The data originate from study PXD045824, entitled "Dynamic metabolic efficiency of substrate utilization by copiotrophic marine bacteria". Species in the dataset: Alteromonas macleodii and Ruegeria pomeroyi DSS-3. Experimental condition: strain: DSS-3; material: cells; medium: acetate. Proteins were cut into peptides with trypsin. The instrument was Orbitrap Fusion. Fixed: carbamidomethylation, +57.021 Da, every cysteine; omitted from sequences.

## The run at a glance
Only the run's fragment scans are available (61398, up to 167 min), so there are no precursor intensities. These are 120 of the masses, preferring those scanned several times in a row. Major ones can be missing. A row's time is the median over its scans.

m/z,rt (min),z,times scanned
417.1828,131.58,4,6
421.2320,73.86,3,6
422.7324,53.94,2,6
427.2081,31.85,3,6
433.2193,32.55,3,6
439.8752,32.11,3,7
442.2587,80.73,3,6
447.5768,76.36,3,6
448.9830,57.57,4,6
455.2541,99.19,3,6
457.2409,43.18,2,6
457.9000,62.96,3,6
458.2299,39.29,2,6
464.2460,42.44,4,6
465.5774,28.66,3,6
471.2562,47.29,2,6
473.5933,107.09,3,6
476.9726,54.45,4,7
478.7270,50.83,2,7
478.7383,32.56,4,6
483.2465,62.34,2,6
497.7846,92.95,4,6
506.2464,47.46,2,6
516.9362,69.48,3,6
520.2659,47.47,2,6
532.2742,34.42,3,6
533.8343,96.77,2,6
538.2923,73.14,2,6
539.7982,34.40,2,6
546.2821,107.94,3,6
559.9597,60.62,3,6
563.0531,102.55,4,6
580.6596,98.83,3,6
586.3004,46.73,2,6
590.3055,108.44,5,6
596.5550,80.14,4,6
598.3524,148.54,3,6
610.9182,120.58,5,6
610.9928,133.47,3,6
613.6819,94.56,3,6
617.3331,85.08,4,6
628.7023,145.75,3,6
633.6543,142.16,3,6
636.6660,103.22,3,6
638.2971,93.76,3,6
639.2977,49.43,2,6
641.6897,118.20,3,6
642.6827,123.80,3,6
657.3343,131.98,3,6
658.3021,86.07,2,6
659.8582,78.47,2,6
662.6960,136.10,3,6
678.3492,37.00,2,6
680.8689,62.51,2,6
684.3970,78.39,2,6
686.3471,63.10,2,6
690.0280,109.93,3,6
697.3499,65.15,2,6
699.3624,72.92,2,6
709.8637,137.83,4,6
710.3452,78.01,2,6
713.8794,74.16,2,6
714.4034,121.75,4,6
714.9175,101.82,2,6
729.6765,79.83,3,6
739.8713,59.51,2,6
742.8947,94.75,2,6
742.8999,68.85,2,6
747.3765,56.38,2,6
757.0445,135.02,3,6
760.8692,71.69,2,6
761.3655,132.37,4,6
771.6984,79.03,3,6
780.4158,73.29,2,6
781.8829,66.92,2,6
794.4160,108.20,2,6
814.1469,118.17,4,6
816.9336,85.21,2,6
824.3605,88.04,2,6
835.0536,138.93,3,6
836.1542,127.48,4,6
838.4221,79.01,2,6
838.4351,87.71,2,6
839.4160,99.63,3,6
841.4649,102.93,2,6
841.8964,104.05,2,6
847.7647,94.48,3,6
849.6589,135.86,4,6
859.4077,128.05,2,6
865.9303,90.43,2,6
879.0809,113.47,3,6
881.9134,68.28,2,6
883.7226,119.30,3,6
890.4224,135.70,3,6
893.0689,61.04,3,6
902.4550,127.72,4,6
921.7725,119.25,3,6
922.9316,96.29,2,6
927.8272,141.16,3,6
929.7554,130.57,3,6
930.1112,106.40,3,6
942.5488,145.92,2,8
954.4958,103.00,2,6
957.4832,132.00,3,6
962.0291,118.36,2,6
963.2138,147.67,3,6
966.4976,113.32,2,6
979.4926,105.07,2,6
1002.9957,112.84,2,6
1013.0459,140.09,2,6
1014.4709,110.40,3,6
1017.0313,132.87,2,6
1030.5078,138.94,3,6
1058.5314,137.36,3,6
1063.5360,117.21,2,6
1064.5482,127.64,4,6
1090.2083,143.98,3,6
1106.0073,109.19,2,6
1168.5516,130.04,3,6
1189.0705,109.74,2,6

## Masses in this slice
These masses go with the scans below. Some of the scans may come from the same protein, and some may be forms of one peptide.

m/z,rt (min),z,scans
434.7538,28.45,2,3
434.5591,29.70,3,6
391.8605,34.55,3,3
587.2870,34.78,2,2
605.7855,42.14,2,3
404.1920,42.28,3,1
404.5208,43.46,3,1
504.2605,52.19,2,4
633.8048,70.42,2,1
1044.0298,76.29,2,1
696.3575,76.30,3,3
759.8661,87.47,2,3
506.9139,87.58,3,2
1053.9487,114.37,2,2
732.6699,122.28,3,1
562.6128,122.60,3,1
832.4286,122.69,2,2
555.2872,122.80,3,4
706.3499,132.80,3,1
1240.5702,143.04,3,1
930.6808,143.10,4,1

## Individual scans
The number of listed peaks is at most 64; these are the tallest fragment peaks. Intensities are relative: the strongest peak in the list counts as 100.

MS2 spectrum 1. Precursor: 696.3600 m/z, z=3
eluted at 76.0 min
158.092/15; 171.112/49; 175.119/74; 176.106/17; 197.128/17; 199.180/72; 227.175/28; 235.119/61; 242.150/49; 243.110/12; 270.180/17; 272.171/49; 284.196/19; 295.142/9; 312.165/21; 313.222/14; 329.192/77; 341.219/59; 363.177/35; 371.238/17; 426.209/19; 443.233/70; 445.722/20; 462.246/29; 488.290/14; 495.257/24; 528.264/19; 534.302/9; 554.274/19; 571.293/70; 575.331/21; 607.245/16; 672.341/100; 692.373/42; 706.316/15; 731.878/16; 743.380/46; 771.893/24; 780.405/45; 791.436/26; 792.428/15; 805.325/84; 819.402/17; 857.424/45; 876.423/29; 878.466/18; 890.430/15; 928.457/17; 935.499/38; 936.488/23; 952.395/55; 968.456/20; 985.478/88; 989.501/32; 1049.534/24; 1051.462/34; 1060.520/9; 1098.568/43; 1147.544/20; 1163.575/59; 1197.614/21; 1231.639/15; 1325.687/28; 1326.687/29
Peak identities: {"175.119": "y1 +R", "329.192": "y3 +PG", "443.233": "y4 +N", "571.293": "y5 +Q", "672.341": "y6 +T", "743.380": "y7 +A", "857.424": "y8 +N", "928.457": "y9 +A", "985.478": "y10 +G", "1098.568": "y11 +L", "1325.687": "y13 +QV", "731.878": "y14²⁺ +H", "780.405": "y15²⁺ +P", "171.112": "b2 +LG", "284.196": "b3 +I", "528.264": "b5 +ED", "890.430": "b8 +PHQ", "445.722": "b8²⁺", "989.501": "b9 +V", "495.257": "b9²⁺", "158.092": "y1-NH3", "312.165": "y3-NH3", "426.209": "y4-NH3", "968.456": "y10-NH3", "771.893": "y15-NH3²⁺", "1326.687": "b13-H2O", "235.119": "internal PH", "243.110": "internal QN", "270.180": "internal VLG", "363.177": "internal PHQ", "462.246": "internal PHQV", "575.331": "internal PHQVL"}
Proposed peptide: LGIEDPHQVLGANATQNPGR
Certainty: secure
Alternatives: nothing close
Protein: DnaJ domain protein (SPO2850, Q5LPJ8)
Probably mixed in: AAVVVFPGSNCDR, charge 2, m/z 696.34; its peaks: b3 242.150, b4 341.219, y7 805.325, y8 952.395, y9 1051.462

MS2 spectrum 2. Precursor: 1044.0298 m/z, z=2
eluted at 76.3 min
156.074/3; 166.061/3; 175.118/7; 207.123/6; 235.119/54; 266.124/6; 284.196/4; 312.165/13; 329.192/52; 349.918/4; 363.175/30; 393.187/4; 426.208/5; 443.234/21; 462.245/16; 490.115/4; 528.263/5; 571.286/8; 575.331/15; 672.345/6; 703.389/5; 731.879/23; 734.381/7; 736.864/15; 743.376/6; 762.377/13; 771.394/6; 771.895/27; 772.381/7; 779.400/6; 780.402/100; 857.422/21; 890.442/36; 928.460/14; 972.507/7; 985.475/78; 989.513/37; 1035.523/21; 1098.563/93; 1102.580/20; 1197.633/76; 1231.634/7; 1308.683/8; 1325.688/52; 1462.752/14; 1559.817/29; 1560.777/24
The same neutral mass as scan 1, in a different charge state and at about the same time. Recurring here: scan 1's y7, y8, y9, y10, y11, y13, y14²⁺ and y15²⁺.
Peak identities: {"175.118": "y1 +R", "329.192": "y3 +PG", "443.234": "y4 +N", "571.286": "y5 +Q", "672.345": "y6 +T", "743.376": "y7 +A", "857.422": "y8 +N", "928.460": "y9 +A", "985.475": "y10 +G", "1098.563": "y11 +L", "1197.633": "y12 +V", "1325.688": "y13 +Q", "1462.752": "y14 +H", "731.879": "y14²⁺", "1559.817": "y15 +P", "780.402": "y15²⁺", "284.196": "b3 +LGI", "528.263": "b5 +ED", "762.377": "b7 +PH", "890.442": "b8 +Q", "989.513": "b9 +V", "1102.580": "b10 +L", "312.165": "y3-NH3", "426.208": "y4-NH3", "1308.683": "y13-NH3", "771.394": "y15-H2O²⁺", "771.895": "y15-NH3²⁺", "734.381": "a7", "1035.523": "prec-NH3²⁺", "207.123": "internal PH-CO", "235.119": "internal PH", "266.124": "internal HQ", "363.175": "internal PHQ", "462.245": "internal PHQV", "575.331": "internal PHQVL"}
Proposed peptide: LGIEDPHQVLGANATQNPGR
Certainty: secure
Alternatives: nothing close
Protein: DnaJ domain protein (SPO2850, Q5LPJ8)

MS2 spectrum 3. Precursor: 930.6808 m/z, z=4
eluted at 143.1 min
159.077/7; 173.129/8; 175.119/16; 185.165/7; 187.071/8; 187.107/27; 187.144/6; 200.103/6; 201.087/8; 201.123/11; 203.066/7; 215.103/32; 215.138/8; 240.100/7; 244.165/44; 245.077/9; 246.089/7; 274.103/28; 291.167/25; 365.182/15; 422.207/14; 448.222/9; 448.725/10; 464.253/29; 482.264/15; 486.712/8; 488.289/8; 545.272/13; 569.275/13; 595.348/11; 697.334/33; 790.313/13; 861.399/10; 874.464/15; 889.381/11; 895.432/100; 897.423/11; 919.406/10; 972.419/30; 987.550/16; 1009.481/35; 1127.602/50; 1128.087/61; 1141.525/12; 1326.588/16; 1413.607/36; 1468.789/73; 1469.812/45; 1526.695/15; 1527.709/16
Peak identities: {"291.167": "y3 +SGK", "422.207": "y4 +M", "569.275": "y5 +F", "697.334": "y7 +GA", "895.432": "y9 +PT", "448.222": "y9²⁺", "1009.481": "y10 +N", "1326.588": "y13 +GEM", "1413.607": "y14 +S", "1526.695": "y15 +L", "201.123": "b2 +IS", "790.313": "b7", "889.381": "b8 +V", "187.107": "y2-NH3", "972.419": "b9-H2O", "173.129": "a2", "274.103": "internal SAD", "448.725": "y9²⁺ 13C", "1527.709": "y15 13C"}
Proposed peptide: ISDEETDVTLSADAETFQQILSGEMNPTGAFMSGK
Certainty: probable
Alternatives: nothing close
Protein: Sterol carrier family protein (SPO1415, Q5LTJ9)

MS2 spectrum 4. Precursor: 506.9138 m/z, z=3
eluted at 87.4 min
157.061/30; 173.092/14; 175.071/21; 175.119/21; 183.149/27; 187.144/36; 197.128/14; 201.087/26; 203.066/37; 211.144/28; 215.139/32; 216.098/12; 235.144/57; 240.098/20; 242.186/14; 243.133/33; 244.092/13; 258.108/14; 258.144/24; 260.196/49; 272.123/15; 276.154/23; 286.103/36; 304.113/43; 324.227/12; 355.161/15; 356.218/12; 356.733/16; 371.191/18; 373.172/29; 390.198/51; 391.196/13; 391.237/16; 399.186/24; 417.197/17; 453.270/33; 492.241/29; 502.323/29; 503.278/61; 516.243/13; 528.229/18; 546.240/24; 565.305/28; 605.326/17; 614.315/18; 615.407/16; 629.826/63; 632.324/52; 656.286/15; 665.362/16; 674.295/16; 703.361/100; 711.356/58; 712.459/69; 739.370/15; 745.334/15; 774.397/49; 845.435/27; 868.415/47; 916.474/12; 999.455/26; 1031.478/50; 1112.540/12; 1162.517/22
Peak identities: {"276.154": "y2 +EK", "390.198": "y3 +N", "503.278": "y4 +L", "632.324": "y5 +E", "703.361": "y6 +A", "774.397": "y7 +A", "845.435": "y8 +A", "203.066": "b2 +SD", "304.113": "b3 +T", "417.197": "b4 +L", "546.240": "b5 +E", "674.295": "b6 +Q", "745.334": "b7 +A", "258.144": "y2-H2O", "373.172": "y3-NH3", "614.315": "y5-H2O", "286.103": "b3-H2O", "399.186": "b4-H2O", "528.229": "b5-H2O", "656.286": "b6-H2O", "175.071": "a2", "272.123": "internal AAE", "371.191": "internal LEQ"}
Proposed peptide: SDTLEQAAAELNEK
Certainty: secure
Alternatives: nothing close
Protein: Sterol carrier family protein (SPO1415, Q5LTJ9)

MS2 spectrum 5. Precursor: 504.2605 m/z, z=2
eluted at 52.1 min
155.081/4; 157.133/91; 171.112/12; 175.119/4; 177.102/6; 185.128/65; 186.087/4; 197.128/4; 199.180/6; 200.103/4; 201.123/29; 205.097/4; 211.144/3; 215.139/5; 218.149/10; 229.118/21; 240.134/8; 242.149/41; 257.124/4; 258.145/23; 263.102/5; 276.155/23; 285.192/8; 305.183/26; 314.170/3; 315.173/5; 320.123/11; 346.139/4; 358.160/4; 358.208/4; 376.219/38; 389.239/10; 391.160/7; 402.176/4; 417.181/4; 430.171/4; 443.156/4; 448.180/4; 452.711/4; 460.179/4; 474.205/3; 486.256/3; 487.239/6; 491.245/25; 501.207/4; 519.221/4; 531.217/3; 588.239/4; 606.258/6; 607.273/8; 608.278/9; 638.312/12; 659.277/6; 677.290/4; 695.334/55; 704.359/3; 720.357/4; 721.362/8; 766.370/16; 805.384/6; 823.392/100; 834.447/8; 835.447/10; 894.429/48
Peak identities: {"218.149": "y2 +AK", "305.183": "y3 +S", "376.219": "y4 +A", "491.245": "y5 +D", "638.312": "y6 +F", "695.334": "y7 +G", "766.370": "y8 +A", "823.392": "y9 +G", "894.429": "y10 +A", "185.128": "b2 +LA", "242.149": "b3 +G", "201.123": "y2-NH3", "358.208": "y4-H2O", "805.384": "y9-H2O", "157.133": "a2", "177.102": "internal GF-CO", "186.087": "internal GAG", "200.103": "internal AGA", "205.097": "internal GF", "257.124": "internal AGAG", "263.102": "internal FD", "320.123": "internal GFD", "391.160": "internal AGFD"}
Proposed peptide: LAGAGFDASAK
Certainty: secure
Alternatives: nothing close
Protein: Sterol carrier family protein (SPO1415, Q5LTJ9)

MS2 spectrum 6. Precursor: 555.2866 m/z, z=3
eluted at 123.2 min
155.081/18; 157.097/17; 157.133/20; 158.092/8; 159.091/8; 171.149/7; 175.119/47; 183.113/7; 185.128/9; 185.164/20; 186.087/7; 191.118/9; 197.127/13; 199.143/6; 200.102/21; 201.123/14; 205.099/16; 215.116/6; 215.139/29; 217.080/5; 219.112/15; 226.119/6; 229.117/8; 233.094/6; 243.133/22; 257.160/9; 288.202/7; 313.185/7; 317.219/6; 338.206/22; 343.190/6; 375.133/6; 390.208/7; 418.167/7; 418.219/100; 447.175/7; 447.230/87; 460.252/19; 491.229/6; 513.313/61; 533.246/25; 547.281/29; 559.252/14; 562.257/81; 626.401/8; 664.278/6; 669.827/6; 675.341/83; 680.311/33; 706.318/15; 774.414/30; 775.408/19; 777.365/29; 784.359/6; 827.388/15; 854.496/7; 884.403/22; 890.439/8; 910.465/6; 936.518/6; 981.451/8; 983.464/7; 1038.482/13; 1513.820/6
Peak identities: {"175.119": "y1 +R", "390.208": "y4 +SGA", "447.230": "y5 +G", "562.257": "y6 +D", "675.341": "y7 +L", "774.414": "y8 +V", "219.112": "b2 +FA", "706.318": "b7", "777.365": "b8 +A", "890.439": "b9 +I", "158.092": "y1-NH3", "215.116": "y5-H2O²⁺", "191.118": "a2", "375.133": "internal ADMG"}
Proposed peptide: FAIADMGAIVLDGSGAR
Certainty: secure
Alternatives: nothing close
Protein: Sterol carrier family protein (SPO1415, Q5LTJ9)

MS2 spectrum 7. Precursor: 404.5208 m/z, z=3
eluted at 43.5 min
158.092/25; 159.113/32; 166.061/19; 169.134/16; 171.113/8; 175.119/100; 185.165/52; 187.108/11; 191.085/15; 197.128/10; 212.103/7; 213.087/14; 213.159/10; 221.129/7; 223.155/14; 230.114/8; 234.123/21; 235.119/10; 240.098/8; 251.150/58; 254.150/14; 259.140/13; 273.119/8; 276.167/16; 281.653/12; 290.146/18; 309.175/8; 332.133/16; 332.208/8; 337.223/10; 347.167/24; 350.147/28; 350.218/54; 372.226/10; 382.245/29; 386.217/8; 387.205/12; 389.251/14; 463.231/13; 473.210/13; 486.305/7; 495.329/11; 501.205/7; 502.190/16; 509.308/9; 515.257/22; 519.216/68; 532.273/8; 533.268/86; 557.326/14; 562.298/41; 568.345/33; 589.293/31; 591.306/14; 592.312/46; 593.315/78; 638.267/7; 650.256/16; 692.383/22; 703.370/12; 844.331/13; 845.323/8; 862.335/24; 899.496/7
Peak identities: {"175.119": "y1 +R", "290.146": "y2 +D", "347.167": "y3 +G", "519.216": "y5 +N[Deamidated]G", "650.256": "y6 +M", "862.335": "y8 +PD", "213.159": "b2 +VL", "350.218": "b3 +H", "562.298": "b5 +PD", "281.653": "b5²⁺", "158.092": "y1-NH3", "273.119": "y2-NH3", "501.205": "y5-H2O", "502.190": "y5-NH3", "844.331": "y8-H2O", "332.208": "b3-H2O", "185.165": "a2", "350.147": "internal HPD", "463.231": "internal LHPD"}
Proposed peptide: VLHPDMN[Deamidated]GGDR
Certainty: probable
Alternatives: nothing close
Protein: DnaJ domain protein (SPO2850, Q5LPJ8)

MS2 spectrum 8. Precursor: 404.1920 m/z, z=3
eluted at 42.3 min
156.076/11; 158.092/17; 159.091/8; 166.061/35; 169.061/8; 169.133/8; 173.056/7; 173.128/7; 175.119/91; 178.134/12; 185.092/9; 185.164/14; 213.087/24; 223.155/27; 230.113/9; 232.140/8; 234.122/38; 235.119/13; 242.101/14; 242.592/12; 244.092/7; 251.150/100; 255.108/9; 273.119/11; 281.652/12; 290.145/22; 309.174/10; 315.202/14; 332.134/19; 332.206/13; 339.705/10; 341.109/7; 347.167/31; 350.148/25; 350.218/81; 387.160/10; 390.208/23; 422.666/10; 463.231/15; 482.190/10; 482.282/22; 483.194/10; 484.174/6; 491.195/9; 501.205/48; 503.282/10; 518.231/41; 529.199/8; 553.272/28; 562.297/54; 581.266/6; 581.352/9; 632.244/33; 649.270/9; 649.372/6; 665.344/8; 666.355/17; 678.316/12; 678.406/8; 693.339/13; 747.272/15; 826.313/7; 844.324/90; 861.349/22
Relative to scan 7, this peptide measures about 0.99 Da lighter. Recurring here: that scan's b3, b5, b5²⁺, y1, y2 and y3. Shifted by that mass: that scan's y5 to 518.231, y6 to 649.270, y8 to 861.349.
Peak identities: {"175.119": "y1 +R", "290.145": "y2 +D", "347.167": "y3 +G", "518.231": "y5 +NG", "649.270": "y6 +M", "861.349": "y8 +PD", "350.218": "b3 +VLH", "562.297": "b5 +PD", "281.652": "b5²⁺", "693.339": "b6 +M", "158.092": "y1-NH3", "273.119": "y2-NH3", "387.160": "y4-NH3", "501.205": "y5-NH3", "632.244": "y6-NH3", "747.272": "y7-NH3", "844.324": "y8-NH3", "422.666": "y8-NH3²⁺", "491.195": "y9-NH3²⁺", "332.206": "b3-H2O", "185.164": "a2", "665.344": "a6", "173.056": "internal GD", "185.092": "internal PD-CO", "213.087": "internal PD", "223.155": "internal LH-CO", "235.119": "internal HP", "251.150": "internal LH", "350.148": "internal HPD", "463.231": "internal LHPD"}
Proposed peptide: VLHPDMNGGDR
Certainty: secure
Alternatives: nothing close
Protein: DnaJ domain protein (SPO2850, Q5LPJ8)

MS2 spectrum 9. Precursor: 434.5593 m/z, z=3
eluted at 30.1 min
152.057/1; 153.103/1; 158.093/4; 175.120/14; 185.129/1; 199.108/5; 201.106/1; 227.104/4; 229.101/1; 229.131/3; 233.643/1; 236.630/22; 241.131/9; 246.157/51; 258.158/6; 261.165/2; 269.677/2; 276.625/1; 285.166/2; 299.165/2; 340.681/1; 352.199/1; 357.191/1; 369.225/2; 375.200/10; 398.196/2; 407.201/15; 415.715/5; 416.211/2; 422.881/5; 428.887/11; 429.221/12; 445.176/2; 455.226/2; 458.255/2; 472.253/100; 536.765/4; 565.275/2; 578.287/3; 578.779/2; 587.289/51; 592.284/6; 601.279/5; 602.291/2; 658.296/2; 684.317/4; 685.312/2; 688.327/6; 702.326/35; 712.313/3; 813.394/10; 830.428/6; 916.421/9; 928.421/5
Peak identities: {"175.120": "y1 +R", "246.157": "y2 +A", "375.200": "y3 +E", "472.253": "y4 +P", "236.630": "y4²⁺", "688.327": "y6 +TD", "916.421": "y8 +PM", "536.765": "y9²⁺ +R", "830.428": "b7", "415.715": "b7²⁺", "158.093": "y1-NH3", "229.131": "y2-NH3", "357.191": "y3-H2O", "455.226": "y4-NH3", "578.287": "y10-H2O²⁺", "578.779": "y10-NH3²⁺", "369.225": "b3-NH3", "233.643": "b4-NH3²⁺", "299.165": "b5-NH3²⁺", "813.394": "b7-NH3", "407.201": "b7-NH3²⁺", "428.887": "prec-NH3³⁺", "199.108": "internal PE-CO", "201.106": "internal PM-CO", "227.104": "internal PE", "229.101": "internal PM", "258.158": "internal TR", "445.176": "internal PMTD", "429.221": "prec-NH3³⁺ 13C"}
Proposed peptide: KTRPMTDPEAR
Certainty: secure
Alternatives: nothing close
Protein: DnaJ domain protein (SPO2850, Q5LPJ8)

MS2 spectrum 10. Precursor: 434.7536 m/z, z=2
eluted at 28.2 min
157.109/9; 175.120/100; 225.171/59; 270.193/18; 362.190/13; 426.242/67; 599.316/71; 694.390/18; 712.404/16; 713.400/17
Peak identities: {"175.120": "y1 +R", "599.316": "y5", "712.404": "y6 +L", "270.193": "b2 +RL", "694.390": "b6", "157.109": "y1-H2O", "426.242": "prec-NH3²⁺"}
Proposed peptide: RLPPTER
Certainty: secure
Alternatives: nothing close
Protein: DnaJ domain protein (SPO2850, Q5LPJ8)

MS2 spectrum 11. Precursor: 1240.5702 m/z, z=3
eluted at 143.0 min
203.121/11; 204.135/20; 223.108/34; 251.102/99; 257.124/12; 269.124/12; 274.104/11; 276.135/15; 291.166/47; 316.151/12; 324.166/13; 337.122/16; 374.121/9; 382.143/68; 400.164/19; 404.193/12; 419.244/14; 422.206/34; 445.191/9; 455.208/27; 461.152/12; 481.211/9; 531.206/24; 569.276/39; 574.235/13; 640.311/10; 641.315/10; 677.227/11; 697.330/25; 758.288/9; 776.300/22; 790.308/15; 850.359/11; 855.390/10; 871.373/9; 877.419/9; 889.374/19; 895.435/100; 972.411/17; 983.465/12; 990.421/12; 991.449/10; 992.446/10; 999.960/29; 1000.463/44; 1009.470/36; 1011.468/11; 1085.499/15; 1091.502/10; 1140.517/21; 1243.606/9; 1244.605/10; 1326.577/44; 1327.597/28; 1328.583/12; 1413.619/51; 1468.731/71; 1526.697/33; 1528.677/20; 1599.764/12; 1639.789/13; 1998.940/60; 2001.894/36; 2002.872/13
The same neutral mass as scan 3, in a different charge state and at about the same time. Shared peaks include that scan's y4, y5, y7, y9, y10, y13, y14 and y15.
Peak identities: {"204.135": "y2 +GK", "291.166": "y3 +S", "422.206": "y4 +M", "569.276": "y5 +F", "640.311": "y6 +A", "697.330": "y7 +G", "895.435": "y9 +PT", "1009.470": "y10 +N", "1140.517": "y11 +M", "1326.577": "y13 +GE", "1413.619": "y14 +S", "1526.697": "y15 +L", "1639.789": "y16 +I", "316.151": "b3 +ISD", "445.191": "b4 +E", "574.235": "b5 +E", "790.308": "b7 +TD", "889.374": "b8 +V", "990.421": "b9 +T", "404.193": "y4-H2O", "276.135": "y5-H2O²⁺", "877.419": "y9-H2O", "992.446": "y10-NH3", "871.373": "b8-H2O", "972.411": "b9-H2O", "1085.499": "b10-H2O", "257.124": "internal QQ", "274.104": "internal SAD", "374.121": "internal DEE", "461.152": "internal SDEE"}
Proposed peptide: ISDEETDVTLSADAETFQQILSGEMNPTGAFMSGK
Certainty: secure
Alternatives: nothing close
Protein: Sterol carrier family protein (SPO1415, Q5LTJ9)
Probably mixed in: SYMVPGGGMMPQFLQSSFDMLR, charge 2, m/z 1240.07; its peaks: b2 251.102, b3 382.143, y3 419.244, b4 481.211, y8 983.465, y10 1243.606, y12 1468.731, y13 1599.764

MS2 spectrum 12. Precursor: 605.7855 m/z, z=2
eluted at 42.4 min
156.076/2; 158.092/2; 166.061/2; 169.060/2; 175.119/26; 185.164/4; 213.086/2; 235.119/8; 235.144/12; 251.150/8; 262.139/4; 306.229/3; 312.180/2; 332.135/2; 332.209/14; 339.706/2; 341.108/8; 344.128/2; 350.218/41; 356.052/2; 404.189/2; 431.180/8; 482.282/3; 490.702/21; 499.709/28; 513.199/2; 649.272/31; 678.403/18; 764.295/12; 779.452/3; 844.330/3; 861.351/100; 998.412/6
The same neutral mass as scan 8, at another charge and at about the same time. Recurring here: that scan's b3, y1, y6 and y8.
Peak identities: {"175.119": "y1 +R", "404.189": "y4 +GGD", "649.272": "y6 +MN", "764.295": "y7 +D", "861.351": "y8 +P", "431.180": "y8²⁺", "998.412": "y9 +H", "499.709": "y9²⁺", "350.218": "b3 +VLH", "158.092": "y1-NH3", "844.330": "y8-NH3", "490.702": "y9-H2O²⁺", "332.209": "b3-H2O", "185.164": "a2", "213.086": "internal PD", "235.119": "internal HP", "251.150": "internal LH", "344.128": "internal PDM"}
Proposed peptide: VLHPDMNGGDR
Certainty: secure
Alternatives: nothing close
Protein: DnaJ domain protein (SPO2850, Q5LPJ8)

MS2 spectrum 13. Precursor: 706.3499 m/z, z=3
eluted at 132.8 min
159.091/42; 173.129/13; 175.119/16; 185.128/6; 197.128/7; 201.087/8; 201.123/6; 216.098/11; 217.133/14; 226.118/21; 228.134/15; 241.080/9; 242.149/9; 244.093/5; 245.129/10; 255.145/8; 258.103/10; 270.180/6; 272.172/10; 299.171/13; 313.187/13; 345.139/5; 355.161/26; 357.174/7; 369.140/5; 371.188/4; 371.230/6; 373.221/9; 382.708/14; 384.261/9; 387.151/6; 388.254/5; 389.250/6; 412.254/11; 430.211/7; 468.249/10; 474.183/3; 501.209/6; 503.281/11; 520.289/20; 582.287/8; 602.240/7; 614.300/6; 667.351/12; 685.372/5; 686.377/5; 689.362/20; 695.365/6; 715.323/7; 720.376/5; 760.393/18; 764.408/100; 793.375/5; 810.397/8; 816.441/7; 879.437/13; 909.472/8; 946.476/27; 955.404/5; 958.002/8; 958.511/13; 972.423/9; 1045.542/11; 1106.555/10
Peak identities: {"388.254": "y3 +QIK", "503.281": "y4 +D", "689.362": "y5 +W", "760.393": "y6 +A", "946.476": "y7 +W", "1045.542": "y8 +V", "216.098": "b2 +SQ", "345.139": "b3 +E", "474.183": "b4 +E", "602.240": "b5 +Q", "715.323": "b6 +L", "972.423": "b8 +QE", "371.230": "y3-NH3", "955.404": "b8-NH3", "357.174": "internal QEV", "369.140": "internal QEE-H2O", "387.151": "internal QEE", "501.209": "internal AWDQ", "159.091": "imm W"}
Proposed peptide: SQEEQLQEVVWAWDQIK picked at isotope +1
Certainty: secure
Alternatives: nothing close
Protein: DnaJ domain protein (SPO2850, Q5LPJ8)

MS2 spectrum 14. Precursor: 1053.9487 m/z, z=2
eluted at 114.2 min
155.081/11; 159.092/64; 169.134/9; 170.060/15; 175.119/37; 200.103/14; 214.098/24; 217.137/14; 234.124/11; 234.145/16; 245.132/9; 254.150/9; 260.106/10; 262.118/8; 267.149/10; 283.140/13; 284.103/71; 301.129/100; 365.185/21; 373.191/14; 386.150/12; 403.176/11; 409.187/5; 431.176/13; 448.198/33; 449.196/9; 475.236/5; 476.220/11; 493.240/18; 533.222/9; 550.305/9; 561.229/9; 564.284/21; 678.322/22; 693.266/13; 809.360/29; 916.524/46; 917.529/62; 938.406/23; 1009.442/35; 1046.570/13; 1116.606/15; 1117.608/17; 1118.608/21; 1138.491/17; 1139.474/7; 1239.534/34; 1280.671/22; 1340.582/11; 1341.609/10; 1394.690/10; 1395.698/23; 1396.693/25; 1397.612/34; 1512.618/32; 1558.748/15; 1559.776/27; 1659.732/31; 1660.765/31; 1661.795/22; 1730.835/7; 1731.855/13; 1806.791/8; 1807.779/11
Peak identities: {"234.145": "y2 +SK", "365.185": "y3 +M", "493.240": "y4 +Q", "564.284": "y5 +A", "678.322": "y6 +N", "809.360": "y7 +M", "938.406": "y8 +E", "1009.442": "y9 +A", "1138.491": "y10 +E", "1239.534": "y11 +T", "1340.582": "y12 +T", "1397.612": "y13 +G", "1512.618": "y14 +D", "1806.791": "y16 +FF", "301.129": "b2 +WN", "448.198": "b3 +F", "475.236": "y4-H2O", "476.220": "y4-NH3", "561.229": "y10-NH3²⁺", "284.103": "b2-NH3", "431.176": "b3-NH3", "693.266": "b5-NH3", "200.103": "internal AQ", "234.124": "internal NF-CO", "260.106": "internal QM", "262.118": "internal NF", "409.187": "internal NFF", "159.092": "imm W"}
Proposed peptide: WNFFDGTTEAEMNAQMSK
Certainty: secure
Alternatives: nothing close
Protein: DnaJ domain protein (SPO2850, Q5LPJ8)

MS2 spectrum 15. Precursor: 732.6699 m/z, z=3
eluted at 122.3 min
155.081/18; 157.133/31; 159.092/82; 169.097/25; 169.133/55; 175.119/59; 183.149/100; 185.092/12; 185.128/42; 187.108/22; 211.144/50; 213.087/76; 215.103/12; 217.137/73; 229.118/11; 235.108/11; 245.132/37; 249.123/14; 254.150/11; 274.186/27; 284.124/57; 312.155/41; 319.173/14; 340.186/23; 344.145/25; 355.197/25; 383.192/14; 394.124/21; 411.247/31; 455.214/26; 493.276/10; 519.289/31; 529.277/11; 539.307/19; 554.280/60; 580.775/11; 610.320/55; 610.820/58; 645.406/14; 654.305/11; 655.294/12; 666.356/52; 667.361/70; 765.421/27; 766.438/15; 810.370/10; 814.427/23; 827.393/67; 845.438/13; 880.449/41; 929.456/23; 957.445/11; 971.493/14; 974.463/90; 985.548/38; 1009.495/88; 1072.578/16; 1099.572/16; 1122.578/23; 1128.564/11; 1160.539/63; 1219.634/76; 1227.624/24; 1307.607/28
Peak identities: {"175.119": "y1 +R", "274.186": "y2 +V", "411.247": "y3 +H", "539.307": "y4 +Q", "667.361": "y5 +Q", "827.393": "y6 +C", "974.463": "y7 +F", "1160.539": "y8 +W", "580.775": "y8²⁺", "1307.607": "y9 +F", "654.305": "y9²⁺", "169.097": "b2 +AP", "284.124": "b3 +D", "383.192": "b4 +V", "810.370": "y6-NH3", "957.445": "y7-NH3", "355.197": "a4", "312.155": "internal PDV", "344.145": "internal LDD", "394.124": "internal DDY", "655.294": "internal PDVLDD", "159.092": "imm W"}
Proposed peptide: APDVLDDYFWFCQQHVR
Certainty: secure
Alternatives: nothing close
Protein: DnaJ domain protein (SPO2850, Q5LPJ8)
Probably mixed in: ALAPGVGFASVGAGLDFLGGHQR, charge 3, m/z 733.05; its peaks: b2 185.128, y5 554.280, y7 814.427, y8 929.456, y12 1227.624

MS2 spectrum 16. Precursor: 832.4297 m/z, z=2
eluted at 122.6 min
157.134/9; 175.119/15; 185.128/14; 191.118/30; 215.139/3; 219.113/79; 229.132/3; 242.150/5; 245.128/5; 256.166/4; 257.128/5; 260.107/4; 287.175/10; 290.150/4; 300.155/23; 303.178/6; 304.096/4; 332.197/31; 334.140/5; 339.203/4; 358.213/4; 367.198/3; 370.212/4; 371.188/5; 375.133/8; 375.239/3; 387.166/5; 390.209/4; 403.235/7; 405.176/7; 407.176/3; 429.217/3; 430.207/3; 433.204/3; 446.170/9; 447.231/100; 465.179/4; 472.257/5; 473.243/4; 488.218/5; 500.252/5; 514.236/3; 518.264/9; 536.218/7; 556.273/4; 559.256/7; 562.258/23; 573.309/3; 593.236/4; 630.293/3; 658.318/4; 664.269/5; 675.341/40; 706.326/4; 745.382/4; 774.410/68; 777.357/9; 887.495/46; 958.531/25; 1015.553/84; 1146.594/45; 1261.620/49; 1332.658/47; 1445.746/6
Same neutral mass as scan 6, at another charge. Recurring here: that scan's b7, b8, y1, y4, y5, y6, y7 and y8.
Peak identities: {"175.119": "y1 +R", "303.178": "y3 +GA", "390.209": "y4 +S", "447.231": "y5 +G", "562.258": "y6 +D", "675.341": "y7 +L", "774.410": "y8 +V", "887.495": "y9 +I", "958.531": "y10 +A", "1015.553": "y11 +G", "1146.594": "y12 +M", "1261.620": "y13 +D", "1332.658": "y14 +A", "1445.746": "y15 +I", "219.113": "b2 +FA", "332.197": "b3 +I", "403.235": "b4 +A", "518.264": "b5 +D", "706.326": "b7 +MG", "777.357": "b8 +A", "229.132": "y2-NH3", "429.217": "y5-H2O", "430.207": "y5-NH3", "658.318": "y7-NH3", "500.252": "b5-H2O", "191.118": "a2", "375.239": "a4", "157.134": "internal AI-CO", "185.128": "internal AI", "242.150": "internal GAI", "256.166": "internal AIA", "260.107": "internal MGA", "300.155": "internal IAD", "304.096": "internal DMG", "375.133": "internal ADMG"}
Proposed peptide: FAIADMGAIVLDGSGAR
Certainty: secure
Alternatives: nothing close
Protein: Sterol carrier family protein (SPO1415, Q5LTJ9)

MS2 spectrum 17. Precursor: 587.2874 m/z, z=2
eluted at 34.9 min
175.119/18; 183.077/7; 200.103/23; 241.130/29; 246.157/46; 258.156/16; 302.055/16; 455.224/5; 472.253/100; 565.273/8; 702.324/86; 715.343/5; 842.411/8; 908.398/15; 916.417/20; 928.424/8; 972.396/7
Compared with scan 9, the neutral mass is about 128.10 Da lighter. The peaks in common include that scan's y1, y2, y4 and y8. Shifted by that mass: that scan's b7 to 702.324 (b6 here).
Peak identities: {"175.119": "y1 +R", "246.157": "y2 +A", "472.253": "y4 +PE", "916.417": "y8", "258.156": "b2 +TR", "702.324": "b6", "928.424": "b8 +PE", "455.224": "y4-NH3", "241.130": "b2-NH3"}
Proposed peptide: TRPMTDPEAR
Certainty: probable
Alternatives: nothing close
Protein: DnaJ domain protein (SPO2850, Q5LPJ8)

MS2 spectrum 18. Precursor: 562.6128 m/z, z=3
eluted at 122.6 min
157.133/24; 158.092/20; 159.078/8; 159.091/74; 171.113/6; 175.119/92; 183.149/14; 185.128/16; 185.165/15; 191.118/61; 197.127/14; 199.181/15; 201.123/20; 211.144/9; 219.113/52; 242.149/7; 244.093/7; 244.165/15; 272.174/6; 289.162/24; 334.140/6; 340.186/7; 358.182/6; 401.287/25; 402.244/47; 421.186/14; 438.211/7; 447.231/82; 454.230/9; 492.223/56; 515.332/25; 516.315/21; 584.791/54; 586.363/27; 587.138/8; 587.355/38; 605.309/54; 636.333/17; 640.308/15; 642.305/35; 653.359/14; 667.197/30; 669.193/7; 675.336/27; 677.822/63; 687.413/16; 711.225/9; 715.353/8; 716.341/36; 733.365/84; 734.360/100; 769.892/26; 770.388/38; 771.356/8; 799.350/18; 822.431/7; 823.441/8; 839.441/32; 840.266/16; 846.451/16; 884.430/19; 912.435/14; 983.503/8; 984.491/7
Against scan 16, this peptide measures about 21.97 Da heavier. Recurring here: that scan's b2, y1, y5 and y7.
Peak identities: {"175.119": "y1 +R", "447.231": "y5", "675.336": "y7 +LD", "642.305": "y13²⁺", "677.822": "y14²⁺ +A", "734.360": "y15²⁺ +I", "769.892": "y16²⁺ +A", "219.113": "b2 +FA", "799.350": "b8", "912.435": "b9 +I", "158.092": "y1-NH3", "191.118": "a2", "884.430": "a9", "242.149": "internal GAI", "770.388": "y16²⁺ 13C"}
Proposed peptide: FAIADMGAIVLDGSGAR with a sodium ion in place of a proton (+21.982 Da); the site is not settled
Certainty: probable
Alternatives: nothing close
Protein: Sterol carrier family protein (SPO1415, Q5LTJ9)

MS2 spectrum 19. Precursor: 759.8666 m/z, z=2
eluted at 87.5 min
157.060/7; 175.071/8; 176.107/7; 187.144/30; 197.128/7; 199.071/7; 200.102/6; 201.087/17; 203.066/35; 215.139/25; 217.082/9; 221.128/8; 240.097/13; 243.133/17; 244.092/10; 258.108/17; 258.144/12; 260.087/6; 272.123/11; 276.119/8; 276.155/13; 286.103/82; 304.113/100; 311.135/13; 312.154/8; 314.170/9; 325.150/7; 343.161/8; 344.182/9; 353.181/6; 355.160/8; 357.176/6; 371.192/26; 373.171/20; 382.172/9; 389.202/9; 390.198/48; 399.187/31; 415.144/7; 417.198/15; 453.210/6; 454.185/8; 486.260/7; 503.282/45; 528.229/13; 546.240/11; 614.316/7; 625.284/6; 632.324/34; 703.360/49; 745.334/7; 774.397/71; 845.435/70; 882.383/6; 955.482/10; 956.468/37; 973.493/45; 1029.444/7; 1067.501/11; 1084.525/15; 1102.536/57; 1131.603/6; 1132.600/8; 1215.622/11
The same neutral mass as scan 4, in a different charge state and at about the same time. The peaks in common include that scan's b7, y2, y3, y4, y5, y6, y7 and y8.
Peak identities: {"276.155": "y2 +EK", "390.198": "y3 +N", "503.282": "y4 +L", "632.324": "y5 +E", "703.360": "y6 +A", "774.397": "y7 +A", "845.435": "y8 +A", "973.493": "y9 +Q", "1102.536": "y10 +E", "1215.622": "y11 +L", "203.066": "b2 +SD", "304.113": "b3 +T", "417.198": "b4 +L", "546.240": "b5 +E", "745.334": "b7 +QA", "258.144": "y2-H2O", "373.171": "y3-NH3", "486.260": "y4-NH3", "614.316": "y5-H2O", "955.482": "y9-H2O", "956.468": "y9-NH3", "1084.525": "y10-H2O", "286.103": "b3-H2O", "399.187": "b4-H2O", "528.229": "b5-H2O", "175.071": "a2", "276.119": "a3", "389.202": "a4", "187.144": "internal TL-CO", "197.128": "internal TL-H2O", "199.071": "internal DT-H2O", "200.102": "internal QA", "201.087": "internal AE", "215.139": "internal TL", "217.082": "internal DT", "240.097": "internal EQ-H2O", "243.133": "internal LE", "244.092": "internal NE", "258.108": "internal EQ", "272.123": "internal AAE", "314.170": "internal AEL", "343.161": "internal AAAE", "344.182": "internal TLE", "353.181": "internal LEQ-H2O", "357.176": "internal ELN", "371.192": "internal LEQ"}
Proposed peptide: SDTLEQAAAELNEK
Certainty: secure
Alternatives: nothing close
Protein: Sterol carrier family protein (SPO1415, Q5LTJ9)

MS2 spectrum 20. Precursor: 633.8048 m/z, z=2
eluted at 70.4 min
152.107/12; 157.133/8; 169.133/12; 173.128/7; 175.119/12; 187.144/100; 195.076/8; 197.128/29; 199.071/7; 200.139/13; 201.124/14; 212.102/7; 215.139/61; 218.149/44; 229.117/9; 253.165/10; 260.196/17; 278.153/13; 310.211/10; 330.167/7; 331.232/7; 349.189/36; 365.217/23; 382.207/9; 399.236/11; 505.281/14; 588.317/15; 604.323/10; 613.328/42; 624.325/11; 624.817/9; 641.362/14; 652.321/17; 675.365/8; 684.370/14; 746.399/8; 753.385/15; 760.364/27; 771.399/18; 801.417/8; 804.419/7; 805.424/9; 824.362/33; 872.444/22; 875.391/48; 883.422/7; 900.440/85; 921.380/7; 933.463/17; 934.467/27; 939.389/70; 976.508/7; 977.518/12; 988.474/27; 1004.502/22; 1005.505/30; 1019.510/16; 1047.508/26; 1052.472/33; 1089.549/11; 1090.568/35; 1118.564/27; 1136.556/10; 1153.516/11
Peak identities: {"278.153": "y2 +MK", "349.189": "y3 +A", "505.281": "y5 +GV", "652.321": "y6 +M[Oxidation]", "824.362": "y8 +GD", "939.389": "y9 +D", "1052.472": "y10 +I", "1153.516": "y11 +T", "215.139": "b2 +LT", "588.317": "y6-CH4SO", "760.364": "y8-CH4SO", "875.391": "y9-CH4SO", "921.380": "y9-H2O", "988.474": "y10-CH4SO", "197.128": "b2-H2O", "310.211": "b3-H2O", "187.144": "a2", "330.167": "internal TID"}
Proposed peptide: LTIDGDM[Oxidation]GVAMK
Certainty: secure
Alternatives: nothing close
Protein: Sterol carrier family protein (SPO1415, Q5LTJ9)
Probably mixed in: RLEVDASEFAK, charge 2, m/z 632.83; its peaks: y2 218.149, y3 365.217, b3 399.236, b5 613.328, b6 684.370, b7 771.399, b8 900.440, b9 1047.508

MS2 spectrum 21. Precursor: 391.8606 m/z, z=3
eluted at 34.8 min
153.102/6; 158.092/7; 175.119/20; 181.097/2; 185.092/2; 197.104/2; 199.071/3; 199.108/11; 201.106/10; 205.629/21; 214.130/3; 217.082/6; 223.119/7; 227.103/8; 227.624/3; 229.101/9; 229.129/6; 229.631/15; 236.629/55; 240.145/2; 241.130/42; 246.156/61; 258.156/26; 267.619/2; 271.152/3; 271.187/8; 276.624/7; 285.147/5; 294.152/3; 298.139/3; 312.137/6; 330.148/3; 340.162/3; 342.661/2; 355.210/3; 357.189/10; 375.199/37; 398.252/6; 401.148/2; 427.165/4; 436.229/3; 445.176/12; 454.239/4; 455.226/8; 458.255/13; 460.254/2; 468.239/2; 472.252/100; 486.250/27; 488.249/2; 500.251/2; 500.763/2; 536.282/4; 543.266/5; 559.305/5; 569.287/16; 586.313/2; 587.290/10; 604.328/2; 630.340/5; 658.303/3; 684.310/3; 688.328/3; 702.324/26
Same neutral mass as scan 17, at another charge and at about the same time. Shared peaks include scan 17's b2, b6, y1, y2 and y4.
Peak identities: {"175.119": "y1 +R", "246.156": "y2 +A", "375.199": "y3 +E", "472.252": "y4 +P", "236.629": "y4²⁺", "688.328": "y6 +TD", "258.156": "b2 +TR", "355.210": "b3 +P", "486.250": "b4 +M", "294.152": "b5²⁺ +T", "702.324": "b6 +D", "158.092": "y1-NH3", "229.129": "y2-NH3", "357.189": "y3-H2O", "454.239": "y4-H2O", "455.226": "y4-NH3", "227.624": "y4-H2O²⁺", "240.145": "b2-H2O", "241.130": "b2-NH3", "468.239": "b4-H2O", "569.287": "b5-H2O", "285.147": "b5-H2O²⁺", "684.310": "b6-H2O", "342.661": "b6-H2O²⁺", "458.255": "a4", "587.290": "prec²⁺", "199.071": "internal TD-H2O", "199.108": "internal PE-CO", "201.106": "internal PM-CO", "217.082": "internal TD", "227.103": "internal PE", "229.101": "internal PM", "298.139": "internal PEA", "312.137": "internal PMT-H2O", "330.148": "internal PMT", "445.176": "internal PMTD"}
Proposed peptide: TRPMTDPEAR
Certainty: secure
Alternatives: nothing close
Protein: DnaJ domain protein (SPO2850, Q5LPJ8)

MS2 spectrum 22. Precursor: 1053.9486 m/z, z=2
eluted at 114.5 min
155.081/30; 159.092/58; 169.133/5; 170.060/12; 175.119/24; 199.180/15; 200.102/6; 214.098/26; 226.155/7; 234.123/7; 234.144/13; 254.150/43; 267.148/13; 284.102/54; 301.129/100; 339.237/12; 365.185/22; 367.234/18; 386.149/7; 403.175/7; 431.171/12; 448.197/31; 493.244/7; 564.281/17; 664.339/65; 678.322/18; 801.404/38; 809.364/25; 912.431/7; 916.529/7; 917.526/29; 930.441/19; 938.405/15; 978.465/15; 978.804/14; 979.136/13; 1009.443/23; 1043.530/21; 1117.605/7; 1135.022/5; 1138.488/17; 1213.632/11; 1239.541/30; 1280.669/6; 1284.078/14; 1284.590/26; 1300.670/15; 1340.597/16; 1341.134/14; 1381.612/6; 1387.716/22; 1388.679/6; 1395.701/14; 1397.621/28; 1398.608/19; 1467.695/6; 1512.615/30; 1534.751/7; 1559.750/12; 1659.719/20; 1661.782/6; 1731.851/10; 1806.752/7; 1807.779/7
Same precursor as scan 14 and at about the same time. Recurring here: that scan's y5, y6, y7, y8, y9, y10, y11 and y14.
Peak identities: {"234.144": "y2 +SK", "365.185": "y3 +M", "493.244": "y4 +Q", "564.281": "y5 +A", "678.322": "y6 +N", "809.364": "y7 +M", "938.405": "y8 +E", "1009.443": "y9 +A", "1138.488": "y10 +E", "1239.541": "y11 +T", "1512.615": "y14 +DGT", "1806.752": "y16 +FF", "301.129": "b2 +WN", "448.197": "b3 +F", "284.102": "b2-NH3", "431.171": "b3-NH3", "200.102": "internal AQ", "159.092": "imm W"}
Proposed peptide: WNFFDGTTEAEMNAQMSK
Certainty: secure
Alternatives: nothing close
Protein: DnaJ domain protein (SPO2850, Q5LPJ8)

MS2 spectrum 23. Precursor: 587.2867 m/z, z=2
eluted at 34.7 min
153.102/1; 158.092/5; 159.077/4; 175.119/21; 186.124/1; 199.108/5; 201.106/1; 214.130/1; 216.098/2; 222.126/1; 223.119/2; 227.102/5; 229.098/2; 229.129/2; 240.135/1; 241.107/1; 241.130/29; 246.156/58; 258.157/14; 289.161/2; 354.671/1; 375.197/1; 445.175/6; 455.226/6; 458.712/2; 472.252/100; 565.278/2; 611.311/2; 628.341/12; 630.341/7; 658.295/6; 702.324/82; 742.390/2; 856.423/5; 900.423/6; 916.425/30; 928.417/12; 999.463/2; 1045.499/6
Same neutral mass as scan 21, at another charge and at about the same time. The peaks in common include scan 21's b2, b6, y1, y2, y3 and y4.
Peak identities: {"175.119": "y1 +R", "246.156": "y2 +A", "375.197": "y3 +E", "472.252": "y4 +P", "916.425": "y8", "458.712": "y8²⁺", "258.157": "b2 +TR", "702.324": "b6", "928.417": "b8 +PE", "999.463": "b9 +A", "158.092": "y1-NH3", "229.129": "y2-NH3", "455.226": "y4-NH3", "241.130": "b2-NH3", "900.423": "a8", "199.108": "internal PE-CO", "227.102": "internal PE", "445.175": "internal PMTD"}
Proposed peptide: TRPMTDPEAR
Certainty: secure
Alternatives: nothing close
Protein: DnaJ domain protein (SPO2850, Q5LPJ8)

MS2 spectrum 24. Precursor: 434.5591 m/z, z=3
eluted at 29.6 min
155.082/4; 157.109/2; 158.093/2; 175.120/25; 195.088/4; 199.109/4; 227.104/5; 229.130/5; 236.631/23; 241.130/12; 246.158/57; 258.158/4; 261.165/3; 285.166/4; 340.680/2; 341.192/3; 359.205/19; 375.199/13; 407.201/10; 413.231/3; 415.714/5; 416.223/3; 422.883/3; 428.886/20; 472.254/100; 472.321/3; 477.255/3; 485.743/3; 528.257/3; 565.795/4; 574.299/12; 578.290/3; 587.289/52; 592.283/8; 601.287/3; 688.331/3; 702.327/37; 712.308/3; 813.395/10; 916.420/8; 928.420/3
Same precursor as scan 9. Shared peaks include scan 9's b7²⁺, y1, y2, y3, y4, y4²⁺, y6 and y8.
Peak identities: {"175.120": "y1 +R", "246.158": "y2 +A", "375.199": "y3 +E", "472.254": "y4 +P", "236.631": "y4²⁺", "587.289": "y5 +D", "688.331": "y6 +T", "916.420": "y8 +PM", "415.714": "b7²⁺", "157.109": "y1-H2O", "158.093": "y1-NH3", "229.130": "y2-NH3", "528.257": "y9-NH3²⁺", "578.290": "y10-H2O²⁺", "813.395": "b7-NH3", "407.201": "b7-NH3²⁺", "428.886": "prec-NH3³⁺", "199.109": "internal PE-CO", "227.104": "internal PE", "258.158": "internal TR"}
Proposed peptide: KTRPMTDPEAR
Certainty: secure
Alternatives: nothing close
Protein: DnaJ domain protein (SPO2850, Q5LPJ8)

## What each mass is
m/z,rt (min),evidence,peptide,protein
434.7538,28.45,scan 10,RLPPTER,DnaJ domain protein (Q5LPJ8)
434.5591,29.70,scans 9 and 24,KTRPMTDPEAR,DnaJ domain protein (Q5LPJ8)
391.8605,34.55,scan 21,TRPMTDPEAR,DnaJ domain protein (Q5LPJ8)
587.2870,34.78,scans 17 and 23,TRPMTDPEAR,DnaJ domain protein (Q5LPJ8)
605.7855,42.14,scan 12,VLHPDMNGGDR,DnaJ domain protein (Q5LPJ8)
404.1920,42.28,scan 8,VLHPDMNGGDR,DnaJ domain protein (Q5LPJ8)
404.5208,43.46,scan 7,VLHPDMN[Deamidated]GGDR,DnaJ domain protein (Q5LPJ8)
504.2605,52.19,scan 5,LAGAGFDASAK,Sterol carrier family protein (Q5LTJ9)
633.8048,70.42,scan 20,LTIDGDM[Oxidation]GVAMK,Sterol carrier family protein (Q5LTJ9)
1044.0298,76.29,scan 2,LGIEDPHQVLGANATQNPGR,DnaJ domain protein (Q5LPJ8)
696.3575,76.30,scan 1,LGIEDPHQVLGANATQNPGR,DnaJ domain protein (Q5LPJ8)
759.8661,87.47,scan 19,SDTLEQAAAELNEK,Sterol carrier family protein (Q5LTJ9)
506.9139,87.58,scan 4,SDTLEQAAAELNEK,Sterol carrier family protein (Q5LTJ9)
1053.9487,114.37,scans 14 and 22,WNFFDGTTEAEMNAQMSK,DnaJ domain protein (Q5LPJ8)
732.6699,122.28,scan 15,APDVLDDYFWFCQQHVR,DnaJ domain protein (Q5LPJ8)
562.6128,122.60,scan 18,"FAIADMGAIVLDGSGAR plus a sodium ion in place of a proton (+21.982 Da), site not determined",Sterol carrier family protein (Q5LTJ9)
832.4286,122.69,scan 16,FAIADMGAIVLDGSGAR,Sterol carrier family protein (Q5LTJ9)
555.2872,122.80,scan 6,FAIADMGAIVLDGSGAR,Sterol carrier family protein (Q5LTJ9)
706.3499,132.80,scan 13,SQEEQLQEVVWAWDQIK picked at isotope +1,DnaJ domain protein (Q5LPJ8)
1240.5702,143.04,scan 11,ISDEETDVTLSADAETFQQILSGEMNPTGAFMSGK,Sterol carrier family protein (Q5LTJ9)
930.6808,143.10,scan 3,ISDEETDVTLSADAETFQQILSGEMNPTGAFMSGK,Sterol carrier family protein (Q5LTJ9)

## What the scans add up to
- Scans 1, 2, 7, 8, 9, 10, 12, 13, 14, 15, 17, 21, 22, 23 and 24: 8 peptides of DnaJ domain protein (SPO2850, Q5LPJ8). These scans cover residues 54-70, 76-93, 100-110, 115-134, 140-146 and 173-200 of its 206 residues.
- Scans 3, 4, 5, 6, 11, 16, 18, 19 and 20: 5 peptides of Sterol carrier family protein (SPO1415, Q5LTJ9). These scans cover residues 2-90 of its 96 residues.